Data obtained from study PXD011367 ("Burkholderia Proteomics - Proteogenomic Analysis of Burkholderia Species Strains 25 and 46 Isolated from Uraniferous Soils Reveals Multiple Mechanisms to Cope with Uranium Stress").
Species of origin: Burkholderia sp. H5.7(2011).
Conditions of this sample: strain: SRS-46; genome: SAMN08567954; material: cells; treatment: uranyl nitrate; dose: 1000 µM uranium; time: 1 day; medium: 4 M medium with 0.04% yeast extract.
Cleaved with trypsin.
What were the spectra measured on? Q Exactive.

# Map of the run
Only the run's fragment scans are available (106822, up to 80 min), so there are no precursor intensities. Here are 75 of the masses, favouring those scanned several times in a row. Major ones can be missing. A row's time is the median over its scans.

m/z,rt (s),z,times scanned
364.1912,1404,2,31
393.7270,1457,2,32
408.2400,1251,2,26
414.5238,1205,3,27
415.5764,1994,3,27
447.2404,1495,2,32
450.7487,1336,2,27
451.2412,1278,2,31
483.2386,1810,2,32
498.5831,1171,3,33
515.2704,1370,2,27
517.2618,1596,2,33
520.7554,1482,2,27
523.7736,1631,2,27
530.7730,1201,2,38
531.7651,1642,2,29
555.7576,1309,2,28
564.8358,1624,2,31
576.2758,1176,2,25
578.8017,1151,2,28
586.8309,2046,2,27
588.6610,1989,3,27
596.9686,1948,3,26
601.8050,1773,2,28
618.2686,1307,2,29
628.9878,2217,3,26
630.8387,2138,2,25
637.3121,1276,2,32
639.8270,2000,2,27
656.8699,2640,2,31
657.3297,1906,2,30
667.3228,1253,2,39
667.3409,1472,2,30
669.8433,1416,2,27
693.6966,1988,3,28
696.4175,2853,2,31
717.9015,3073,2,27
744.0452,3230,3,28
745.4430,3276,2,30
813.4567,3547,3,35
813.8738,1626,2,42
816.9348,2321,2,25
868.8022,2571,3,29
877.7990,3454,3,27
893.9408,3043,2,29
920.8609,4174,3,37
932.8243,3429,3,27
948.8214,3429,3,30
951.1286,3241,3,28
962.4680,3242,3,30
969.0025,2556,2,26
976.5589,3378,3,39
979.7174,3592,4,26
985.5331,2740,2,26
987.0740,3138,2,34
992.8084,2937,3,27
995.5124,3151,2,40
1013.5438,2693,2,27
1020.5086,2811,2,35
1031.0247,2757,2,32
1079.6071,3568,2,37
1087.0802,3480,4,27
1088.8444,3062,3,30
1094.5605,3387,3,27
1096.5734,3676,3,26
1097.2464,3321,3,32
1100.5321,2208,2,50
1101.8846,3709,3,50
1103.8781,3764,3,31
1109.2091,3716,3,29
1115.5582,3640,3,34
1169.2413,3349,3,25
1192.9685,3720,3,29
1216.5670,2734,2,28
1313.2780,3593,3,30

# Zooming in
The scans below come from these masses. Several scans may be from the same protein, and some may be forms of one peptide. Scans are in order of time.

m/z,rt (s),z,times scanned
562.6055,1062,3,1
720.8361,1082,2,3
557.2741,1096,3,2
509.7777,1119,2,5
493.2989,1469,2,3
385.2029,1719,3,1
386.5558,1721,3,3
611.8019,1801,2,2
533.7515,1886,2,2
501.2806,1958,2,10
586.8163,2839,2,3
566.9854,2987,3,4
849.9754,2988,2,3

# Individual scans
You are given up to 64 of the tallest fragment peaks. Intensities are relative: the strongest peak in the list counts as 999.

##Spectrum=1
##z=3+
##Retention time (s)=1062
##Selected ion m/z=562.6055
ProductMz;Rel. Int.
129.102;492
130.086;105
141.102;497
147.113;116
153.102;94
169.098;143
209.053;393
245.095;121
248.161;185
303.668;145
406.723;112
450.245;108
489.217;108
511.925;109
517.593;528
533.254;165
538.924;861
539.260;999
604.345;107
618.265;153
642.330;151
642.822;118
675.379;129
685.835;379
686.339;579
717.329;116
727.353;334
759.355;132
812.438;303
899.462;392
Likeliest peptide: APM[+15.9949]SGNNVSHANNKTK (99%)
From: Large ribosomal subunit protein bL28 (rpmB, A0AA88Z558, Burkholderia cepacia)
Fragment annotation:
- 147.113: y(1)
- 248.161: y(2)
- 604.345: y(5)
- 675.379: y(6)
- 812.438: y(7)
- 406.723: y(7)(2+)
- 899.462: y(8)
- 450.245: y(8)(2+)
- 642.330: y(12)(2+)
- 685.835: y(13)(2+)
- 759.355: y(14)(2+)
- 538.924: y(15)(3+)
- 169.098: b(2)
- 129.102: y(1)-H2O
- 130.086: y(1)-NH3
- 141.102: a(2)
- 539.260: y(15)(3+) iso1
- 686.339: y(13)(2+) iso1

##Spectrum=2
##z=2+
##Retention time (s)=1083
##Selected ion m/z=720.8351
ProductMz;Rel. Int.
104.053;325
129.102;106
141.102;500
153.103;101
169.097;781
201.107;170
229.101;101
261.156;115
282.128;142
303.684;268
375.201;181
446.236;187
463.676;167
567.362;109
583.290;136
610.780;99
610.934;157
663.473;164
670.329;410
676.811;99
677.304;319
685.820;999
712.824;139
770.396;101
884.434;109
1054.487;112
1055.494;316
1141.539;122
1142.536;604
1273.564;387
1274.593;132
Likeliest peptide: APMSGNNVSHANNK (99%)
From: Large ribosomal subunit protein bL28 (rpmB, A0AA88Z558, Burkholderia cepacia)
Fragment annotation:
- 261.156: y(2)
- 375.201: y(3)
- 446.236: y(4)
- 583.290: y(5)
- 670.329: y(6)
- 1054.487: y(10)
- 1141.539: y(11)
- 169.097: b(2)
- 129.102: y(1)-H2O
- 676.811: y(13)-NH3(2+)
- 282.128: b(3)-H2O
- 141.102: a(2)
- 201.107: int PM-CO
- 229.101: int PM
- 104.053: Imm-M

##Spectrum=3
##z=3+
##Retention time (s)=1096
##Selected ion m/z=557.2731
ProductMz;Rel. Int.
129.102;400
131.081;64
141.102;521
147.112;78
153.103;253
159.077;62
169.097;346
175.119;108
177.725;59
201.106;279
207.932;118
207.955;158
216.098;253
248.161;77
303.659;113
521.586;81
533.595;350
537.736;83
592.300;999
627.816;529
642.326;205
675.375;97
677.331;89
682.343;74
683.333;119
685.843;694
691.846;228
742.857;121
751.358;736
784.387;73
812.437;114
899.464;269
Compared with scan 1, this peptide measures about 16.00 Da lighter. Recurring here: that scan's b(2), y(1), y(2), y(6), y(7), y(8), y(12)(2+) and y(13)(2+). Moved by the same mass, divided by the ion's charge: scan 1's y(14)(2+) to 751.358, y(15)(3+) to 533.595.
Likeliest peptide: APMSGNNVSHANNKTK (99%)
From: Large ribosomal subunit protein bL28 (rpmB, A0AA88Z558, Burkholderia cepacia)
Fragment annotation:
- 147.112: y(1)
- 248.161: y(2)
- 675.375: y(6)
- 812.437: y(7)
- 899.464: y(8)
- 642.326: y(12)(2+)
- 685.843: y(13)(2+)
- 751.358: y(14)(2+)
- 533.595: y(15)(3+)
- 169.097: b(2)
- 129.102: y(1)-H2O
- 677.331: y(13)-NH3(2+)
- 141.102: a(2)

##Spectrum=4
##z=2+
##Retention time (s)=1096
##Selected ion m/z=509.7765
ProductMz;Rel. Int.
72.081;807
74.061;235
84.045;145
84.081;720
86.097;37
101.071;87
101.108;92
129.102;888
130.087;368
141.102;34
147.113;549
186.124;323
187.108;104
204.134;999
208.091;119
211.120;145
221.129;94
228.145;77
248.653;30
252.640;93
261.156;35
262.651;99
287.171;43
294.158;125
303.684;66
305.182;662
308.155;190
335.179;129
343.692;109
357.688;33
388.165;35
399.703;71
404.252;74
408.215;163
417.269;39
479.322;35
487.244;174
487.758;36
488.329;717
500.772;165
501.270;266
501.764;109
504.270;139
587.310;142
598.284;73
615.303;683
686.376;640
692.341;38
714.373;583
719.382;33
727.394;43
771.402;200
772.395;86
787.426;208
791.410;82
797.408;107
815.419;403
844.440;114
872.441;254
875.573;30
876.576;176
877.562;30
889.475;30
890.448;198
Likeliest peptide: ARVC[+57.0215]QVTGK (99%)
From: Large ribosomal subunit protein bL28 (rpmB, A0AA88Z558, Burkholderia cepacia)
Fragment annotation:
- 147.113: y(1)
- 204.134: y(2)
- 305.182: y(3)
- 404.252: y(4)
- 692.341: y(6)
- 791.410: y(7)
- 228.145: b(2)
- 487.244: b(4)
- 615.303: b(5)
- 308.155: b(5)(2+)
- 714.373: b(6)
- 357.688: b(6)(2+)
- 815.419: b(7)
- 408.215: b(7)(2+)
- 872.441: b(8)
- 129.102: y(1)-H2O
- 130.087: y(1)-NH3
- 186.124: y(2)-H2O
- 187.108: y(2)-NH3
- 287.171: y(3)-H2O
- 211.120: b(2)-NH3
- 797.408: b(7)-H2O
- 399.703: b(7)-NH3(2+)
- 587.310: a(5)
- 686.376: a(6)
- 787.426: a(7)
- 844.440: a(8)
- 500.772: prec-H2O(2+)
- 388.165: int VC[+57.0215]Q
- 72.081: Imm-V
- 74.061: Imm-T
- 84.045: Imm-Q-NH3
- 84.081: Imm-K-NH3
- 101.071: Imm-Q
- 101.108: Imm-K

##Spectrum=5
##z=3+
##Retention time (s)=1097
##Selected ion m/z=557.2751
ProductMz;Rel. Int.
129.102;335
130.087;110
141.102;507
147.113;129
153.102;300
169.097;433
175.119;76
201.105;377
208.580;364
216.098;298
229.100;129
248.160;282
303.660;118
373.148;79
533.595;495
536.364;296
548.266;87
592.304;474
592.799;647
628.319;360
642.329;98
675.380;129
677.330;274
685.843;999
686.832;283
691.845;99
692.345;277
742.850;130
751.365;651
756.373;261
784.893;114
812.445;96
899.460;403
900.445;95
The same precursor as scan 3 and at about the same time. The peaks in common include that scan's y(1), y(2), y(6), y(7), y(12)(2+), y(13)(2+), y(14)(2+) and y(15)(3+).
Likeliest peptide: APMSGNNVSHANNKTK (99%)
From: Large ribosomal subunit protein bL28 (rpmB, A0AA88Z558, Burkholderia cepacia)
Fragment annotation:
- 147.113: y(1)
- 248.160: y(2)
- 675.380: y(6)
- 812.445: y(7)
- 642.329: y(12)(2+)
- 685.843: y(13)(2+)
- 751.365: y(14)(2+)
- 533.595: y(15)(3+)
- 169.097: b(2)
- 129.102: y(1)-H2O
- 130.087: y(1)-NH3
- 677.330: y(13)-NH3(2+)
- 742.850: y(14)-NH3(2+)
- 141.102: a(2)
- 201.105: int PM-CO
- 229.100: int PM
- 373.148: int SGNN

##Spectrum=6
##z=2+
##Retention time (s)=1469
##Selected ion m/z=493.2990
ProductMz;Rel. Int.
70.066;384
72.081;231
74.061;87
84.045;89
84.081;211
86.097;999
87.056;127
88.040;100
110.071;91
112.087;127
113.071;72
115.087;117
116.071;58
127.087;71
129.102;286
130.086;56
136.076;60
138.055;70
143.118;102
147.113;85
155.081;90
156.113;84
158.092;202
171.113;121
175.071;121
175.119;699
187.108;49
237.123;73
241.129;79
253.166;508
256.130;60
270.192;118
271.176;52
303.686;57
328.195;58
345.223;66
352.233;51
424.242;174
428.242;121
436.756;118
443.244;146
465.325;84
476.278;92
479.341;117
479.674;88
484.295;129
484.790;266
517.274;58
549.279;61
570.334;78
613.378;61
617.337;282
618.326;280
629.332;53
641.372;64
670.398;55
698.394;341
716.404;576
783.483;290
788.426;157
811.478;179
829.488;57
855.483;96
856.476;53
Likeliest peptide: LRVSNAGLR (99%)
From: Large ribosomal subunit protein bL28 (rpmB, A0AA88Z558, Burkholderia cepacia)
Fragment annotation:
- 175.119: y(1)
- 345.223: y(3)
- 617.337: y(6)
- 716.404: y(7)
- 436.756: y(8)(2+)
- 270.192: b(2)
- 570.334: b(5)
- 641.372: b(6)
- 698.394: b(7)
- 811.478: b(8)
- 158.092: y(1)-NH3
- 271.176: y(2)-NH3
- 328.195: y(3)-NH3
- 855.483: y(8)-NH3
- 428.242: y(8)-NH3(2+)
- 253.166: b(2)-NH3
- 352.233: b(3)-NH3
- 613.378: a(6)
- 670.398: a(7)
- 783.483: a(8)
- 484.295: prec-H2O(2+)
- 484.790: prec-NH3(2+)
- 143.118: int GL-CO
- 171.113: int GL
- 187.108: int VS
- 72.081: Imm-V
- 86.097: Imm-L/I
- 87.056: Imm-N
- 112.087: Imm-R-NH3

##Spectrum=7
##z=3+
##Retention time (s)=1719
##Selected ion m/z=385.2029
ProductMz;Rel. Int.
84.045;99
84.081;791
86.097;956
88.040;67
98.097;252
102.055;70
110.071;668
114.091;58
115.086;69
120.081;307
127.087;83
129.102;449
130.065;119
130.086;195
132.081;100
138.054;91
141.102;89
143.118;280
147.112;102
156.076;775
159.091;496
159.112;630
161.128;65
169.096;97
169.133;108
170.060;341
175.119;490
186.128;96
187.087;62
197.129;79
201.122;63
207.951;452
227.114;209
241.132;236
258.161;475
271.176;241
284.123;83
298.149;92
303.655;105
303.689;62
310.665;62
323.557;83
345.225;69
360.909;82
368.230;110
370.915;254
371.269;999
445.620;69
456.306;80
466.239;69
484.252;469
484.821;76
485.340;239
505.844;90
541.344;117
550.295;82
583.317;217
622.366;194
Likeliest peptide: unidentified

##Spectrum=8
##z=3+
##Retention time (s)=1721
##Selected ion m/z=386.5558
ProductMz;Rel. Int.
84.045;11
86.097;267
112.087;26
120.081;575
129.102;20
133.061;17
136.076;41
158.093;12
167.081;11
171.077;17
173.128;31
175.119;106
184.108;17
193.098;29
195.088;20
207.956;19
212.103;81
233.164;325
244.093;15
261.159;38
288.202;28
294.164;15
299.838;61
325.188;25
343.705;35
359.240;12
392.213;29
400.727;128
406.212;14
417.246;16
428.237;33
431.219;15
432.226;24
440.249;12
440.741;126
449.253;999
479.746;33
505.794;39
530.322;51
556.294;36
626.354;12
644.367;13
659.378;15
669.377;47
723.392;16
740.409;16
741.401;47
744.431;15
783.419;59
Likeliest peptide: FLPNLQNRR (99%)
From: Large ribosomal subunit protein bL28 (rpmB, A0AA88Z558, Burkholderia cepacia)
Fragment annotation:
- 175.119: y(1)
- 343.705: y(5)(2+)
- 400.727: y(6)(2+)
- 449.253: y(7)(2+)
- 299.838: y(7)(3+)
- 505.794: y(8)(2+)
- 261.159: b(2)
- 158.093: y(1)-NH3
- 428.237: y(3)-NH3
- 556.294: y(4)-NH3
- 669.377: y(5)-NH3
- 783.419: y(6)-NH3
- 392.213: y(6)-NH3(2+)
- 440.741: y(7)-NH3(2+)
- 233.164: a(2)
- 184.108: int PN-CO
- 212.103: int PN
- 325.188: int LPN
- 723.392: int PNLQNR
- 84.045: Imm-Q-NH3
- 86.097: Imm-L/I
- 112.087: Imm-R-NH3
- 120.081: Imm-F

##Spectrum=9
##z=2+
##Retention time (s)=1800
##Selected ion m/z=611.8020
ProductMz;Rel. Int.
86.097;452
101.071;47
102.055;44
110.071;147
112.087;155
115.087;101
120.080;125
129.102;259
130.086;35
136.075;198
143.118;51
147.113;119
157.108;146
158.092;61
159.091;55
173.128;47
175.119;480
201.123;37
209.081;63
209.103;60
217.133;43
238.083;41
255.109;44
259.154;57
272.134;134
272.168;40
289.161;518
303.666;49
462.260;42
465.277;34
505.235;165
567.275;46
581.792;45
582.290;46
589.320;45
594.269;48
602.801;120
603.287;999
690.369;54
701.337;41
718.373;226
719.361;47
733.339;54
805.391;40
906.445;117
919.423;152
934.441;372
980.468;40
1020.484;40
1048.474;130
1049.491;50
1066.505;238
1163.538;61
Likeliest peptide: RFWVESENR (99%)
From: Large ribosomal subunit protein bL28 (rpmB, A0AA88Z558, Burkholderia cepacia)
Fragment annotation:
- 175.119: y(1)
- 289.161: y(2)
- 505.235: y(4)
- 733.339: y(6)
- 919.423: y(7)
- 1066.505: y(8)
- 589.320: b(4)
- 718.373: b(5)
- 805.391: b(6)
- 934.441: b(7)
- 1048.474: b(8)
- 157.108: y(1)-H2O
- 158.092: y(1)-NH3
- 272.134: y(2)-NH3
- 701.337: b(5)-NH3
- 462.260: a(3)
- 690.369: a(5)
- 906.445: a(7)
- 1020.484: a(8)
- 602.801: prec-H2O(2+)
- 603.287: prec-NH3(2+)
- 102.055: Imm-E
- 112.087: Imm-R-NH3
- 120.080: Imm-F
- 159.091: Imm-W

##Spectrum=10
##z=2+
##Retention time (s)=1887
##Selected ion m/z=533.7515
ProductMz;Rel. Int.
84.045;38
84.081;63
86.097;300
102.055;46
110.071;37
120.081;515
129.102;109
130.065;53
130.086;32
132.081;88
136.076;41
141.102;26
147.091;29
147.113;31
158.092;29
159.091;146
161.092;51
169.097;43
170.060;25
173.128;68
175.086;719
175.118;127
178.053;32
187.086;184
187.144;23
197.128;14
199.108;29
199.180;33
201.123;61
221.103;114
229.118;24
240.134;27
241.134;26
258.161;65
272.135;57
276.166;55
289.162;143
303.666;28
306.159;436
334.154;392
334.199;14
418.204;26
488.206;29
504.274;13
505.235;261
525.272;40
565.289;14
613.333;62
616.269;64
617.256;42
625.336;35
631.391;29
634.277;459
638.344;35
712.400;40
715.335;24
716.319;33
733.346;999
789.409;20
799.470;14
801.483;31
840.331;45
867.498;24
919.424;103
Relative to scan 9, the neutral mass is about 156.10 Da lighter. The peaks in common include that scan's y(1), y(2), y(4), y(6) and y(7).
Likeliest peptide: FWVESENR (99%)
From: Large ribosomal subunit protein bL28 (rpmB, A0AA88Z558, Burkholderia cepacia)
Fragment annotation:
- 175.118: y(1)
- 289.162: y(2)
- 418.204: y(3)
- 505.235: y(4)
- 634.277: y(5)
- 733.346: y(6)
- 919.424: y(7)
- 334.154: b(2)
- 158.092: y(1)-NH3
- 272.135: y(2)-NH3
- 488.206: y(4)-NH3
- 616.269: y(5)-H2O
- 617.256: y(5)-NH3
- 715.335: y(6)-H2O
- 716.319: y(6)-NH3
- 306.159: a(2)
- 201.123: int VE-CO
- 229.118: int VE
- 84.045: Imm-E-H2O
- 102.055: Imm-E
- 120.081: Imm-F
- 159.091: Imm-W

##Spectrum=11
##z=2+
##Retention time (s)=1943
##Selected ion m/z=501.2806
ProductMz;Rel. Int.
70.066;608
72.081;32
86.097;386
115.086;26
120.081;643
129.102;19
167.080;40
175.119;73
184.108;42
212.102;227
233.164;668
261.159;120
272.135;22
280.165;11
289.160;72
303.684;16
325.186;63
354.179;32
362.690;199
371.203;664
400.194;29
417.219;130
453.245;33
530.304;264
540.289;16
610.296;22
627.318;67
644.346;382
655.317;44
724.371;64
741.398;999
Against scan 8, this peptide measures about 156.10 Da lighter. Shared peaks include that scan's b(2) and y(1). Moved by the same mass, divided by the ion's charge: scan 8's y(7)(2+) to 371.203 (y(6)(2+) here).
Likeliest peptide: FLPNLQNR (99%)
From: Large ribosomal subunit protein bL28 (rpmB, A0AA88Z558, Burkholderia cepacia)
Fragment annotation:
- 175.119: y(1)
- 289.160: y(2)
- 417.219: y(3)
- 530.304: y(4)
- 644.346: y(5)
- 741.398: y(6)
- 371.203: y(6)(2+)
- 261.159: b(2)
- 272.135: y(2)-NH3
- 400.194: y(3)-NH3
- 627.318: y(5)-NH3
- 724.371: y(6)-NH3
- 362.690: y(6)-NH3(2+)
- 233.164: a(2)
- 184.108: int PN-CO
- 212.102: int PN
- 325.186: int LPN
- 453.245: int PNLQ
- 70.066: Imm-P
- 86.097: Imm-L/I
- 120.081: Imm-F

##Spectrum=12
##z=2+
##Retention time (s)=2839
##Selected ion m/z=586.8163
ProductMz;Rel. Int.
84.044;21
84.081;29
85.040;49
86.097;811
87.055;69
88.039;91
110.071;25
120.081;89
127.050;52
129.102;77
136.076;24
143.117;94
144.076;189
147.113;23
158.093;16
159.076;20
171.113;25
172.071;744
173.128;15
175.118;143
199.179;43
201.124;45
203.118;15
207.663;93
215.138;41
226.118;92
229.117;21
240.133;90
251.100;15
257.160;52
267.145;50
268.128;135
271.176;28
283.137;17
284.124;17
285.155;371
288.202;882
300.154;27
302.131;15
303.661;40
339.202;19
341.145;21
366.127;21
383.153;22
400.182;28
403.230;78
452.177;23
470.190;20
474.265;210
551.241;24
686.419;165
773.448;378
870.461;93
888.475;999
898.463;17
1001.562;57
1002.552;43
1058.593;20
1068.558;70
Likeliest peptide: NGIDSVLADLR (99%)
From: Large ribosomal subunit protein bL28 (rpmB, A0AA88Z558, Burkholderia cepacia)
Fragment annotation:
- 175.118: y(1)
- 288.202: y(2)
- 403.230: y(3)
- 474.265: y(4)
- 686.419: y(6)
- 773.448: y(7)
- 888.475: y(8)
- 1001.562: y(9)
- 172.071: b(2)
- 285.155: b(3)
- 400.182: b(4)
- 158.093: y(1)-NH3
- 271.176: y(2)-NH3
- 870.461: y(8)-H2O
- 267.145: b(3)-H2O
- 268.128: b(3)-NH3
- 383.153: b(4)-NH3
- 470.190: b(5)-NH3
- 87.055: a(1)
- 144.076: a(2)
- 257.160: a(3)
- 143.117: int GI-CO
- 171.113: int GI
- 201.124: int ID-CO
- 229.117: int ID
- 284.124: int DSV-H2O
- 300.154: int LAD
- 302.131: int DSV
- 86.097: Imm-L/I
- 88.039: Imm-D

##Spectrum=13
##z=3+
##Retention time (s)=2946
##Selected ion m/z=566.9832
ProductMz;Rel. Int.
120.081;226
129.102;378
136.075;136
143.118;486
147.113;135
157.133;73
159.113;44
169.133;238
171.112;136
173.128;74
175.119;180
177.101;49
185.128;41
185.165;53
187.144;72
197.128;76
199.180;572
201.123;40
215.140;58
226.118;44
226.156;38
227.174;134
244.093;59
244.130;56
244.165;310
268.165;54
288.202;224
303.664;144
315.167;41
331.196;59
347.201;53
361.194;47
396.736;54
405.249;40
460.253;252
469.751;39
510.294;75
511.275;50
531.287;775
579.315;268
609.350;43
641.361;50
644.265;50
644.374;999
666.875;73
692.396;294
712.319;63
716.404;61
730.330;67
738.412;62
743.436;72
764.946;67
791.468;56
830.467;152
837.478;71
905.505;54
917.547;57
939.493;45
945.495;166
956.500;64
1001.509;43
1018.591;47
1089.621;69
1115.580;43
Likeliest peptide: LIDKNGIDSVLAD[+57.0215]LR (90%)
From: Large ribosomal subunit protein bL28 (rpmB, A0AA88Z558, Burkholderia cepacia)
Fragment annotation:
- 175.119: y(1)
- 288.202: y(2)
- 460.253: y(3)
- 531.287: y(4)
- 644.374: y(5)
- 743.436: y(6)
- 830.467: y(7)
- 945.495: y(8)
- 227.174: b(2)
- 641.361: b(6)
- 956.500: b(9)
- 469.751: b(9)-H2O(2+)
- 199.180: a(2)
- 143.118: int GI-CO
- 157.133: int LA-CO
- 171.112: int GI
- 185.128: int LA
- 244.093: int AD[+57.0215]
- 244.130: int DK

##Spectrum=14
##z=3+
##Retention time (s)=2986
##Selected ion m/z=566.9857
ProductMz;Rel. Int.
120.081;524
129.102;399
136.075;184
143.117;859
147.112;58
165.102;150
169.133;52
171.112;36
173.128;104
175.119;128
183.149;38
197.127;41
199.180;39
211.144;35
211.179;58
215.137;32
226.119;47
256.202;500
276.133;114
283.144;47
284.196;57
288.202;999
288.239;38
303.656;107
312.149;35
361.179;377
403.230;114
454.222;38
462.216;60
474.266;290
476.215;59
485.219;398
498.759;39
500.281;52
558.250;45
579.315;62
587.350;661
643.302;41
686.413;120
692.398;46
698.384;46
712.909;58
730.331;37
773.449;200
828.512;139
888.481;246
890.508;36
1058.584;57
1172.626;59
Compared with scan 12, the neutral mass is about 526.32 Da heavier. Shared peaks include that scan's y(1), y(2), y(3), y(4), y(6), y(7) and y(8). Shifted by that mass: scan 12's b(2) to 698.384 (b(6) here).
Likeliest peptide: [+57.0215]-LIDKNGIDSVLADLR (90%)
From: Large ribosomal subunit protein bL28 (rpmB, A0AA88Z558, Burkholderia cepacia)
Fragment annotation:
- 175.119: y(1)
- 288.202: y(2)
- 403.230: y(3)
- 474.266: y(4)
- 587.350: y(5)
- 686.413: y(6)
- 773.449: y(7)
- 888.481: y(8)
- 1058.584: y(10)
- 1172.626: y(11)
- 171.112: b(1)
- 284.196: b(2)
- 698.384: b(6)
- 143.117: a(1)
- 256.202: a(2)

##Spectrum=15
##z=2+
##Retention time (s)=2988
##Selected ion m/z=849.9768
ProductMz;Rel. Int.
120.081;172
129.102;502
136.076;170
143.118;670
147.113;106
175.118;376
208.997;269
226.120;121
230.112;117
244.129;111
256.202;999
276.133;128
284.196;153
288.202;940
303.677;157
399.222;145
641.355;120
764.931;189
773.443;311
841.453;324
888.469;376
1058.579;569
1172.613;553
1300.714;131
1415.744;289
The same neutral mass as scan 14, at another charge and at about the same time. Shared peaks include scan 14's b(2), y(1), y(2), y(7), y(8), y(10) and y(11).
Likeliest peptide: [+57.0215]-LIDKNGIDSVLADLR (70%); or anything else (30%)
From: Large ribosomal subunit protein bL28 (rpmB, A0AA88Z558, Burkholderia cepacia), if the peptide is right
Fragment annotation:
- 175.118: y(1)
- 288.202: y(2)
- 773.443: y(7)
- 888.469: y(8)
- 1058.579: y(10)
- 1172.613: y(11)
- 1300.714: y(12)
- 1415.744: y(13)
- 284.196: b(2)
- 399.222: b(3)
- 641.355: b(5)
- 143.118: a(1)
- 256.202: a(2)
- 841.453: prec-NH3(2+)
- 244.129: int DK

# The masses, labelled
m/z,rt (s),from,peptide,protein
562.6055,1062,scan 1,APM[+15.9949]SGNNVSHANNKTK,rpmB
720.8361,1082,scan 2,APMSGNNVSHANNK,rpmB
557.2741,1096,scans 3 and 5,APMSGNNVSHANNKTK,rpmB
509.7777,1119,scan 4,ARVC[+57.0215]QVTGK,rpmB
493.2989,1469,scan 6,LRVSNAGLR,rpmB
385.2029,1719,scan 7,unlabelled,-
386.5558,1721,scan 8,FLPNLQNRR,rpmB
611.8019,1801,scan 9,RFWVESENR,rpmB
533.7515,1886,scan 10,FWVESENR,rpmB
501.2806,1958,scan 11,FLPNLQNR,rpmB
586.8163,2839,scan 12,NGIDSVLADLR,rpmB
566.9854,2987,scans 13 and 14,LIDKNGIDSVLAD[+57.0215]LR,rpmB
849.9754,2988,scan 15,[+57.0215]-LIDKNGIDSVLADLR (uncertain),"rpmB, if the peptide is right"

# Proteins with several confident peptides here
- Scans 1, 2, 3, 4, 5, 6, 8, 9, 10, 11, 12, 13 and 14: 10 peptides of Large ribosomal subunit protein bL28 (rpmB, A0AA88Z558, Burkholderia cepacia). These scans cover residues 2-26, 29-45 and 49-72 of its 77 residues. Scan 15 may belong here too.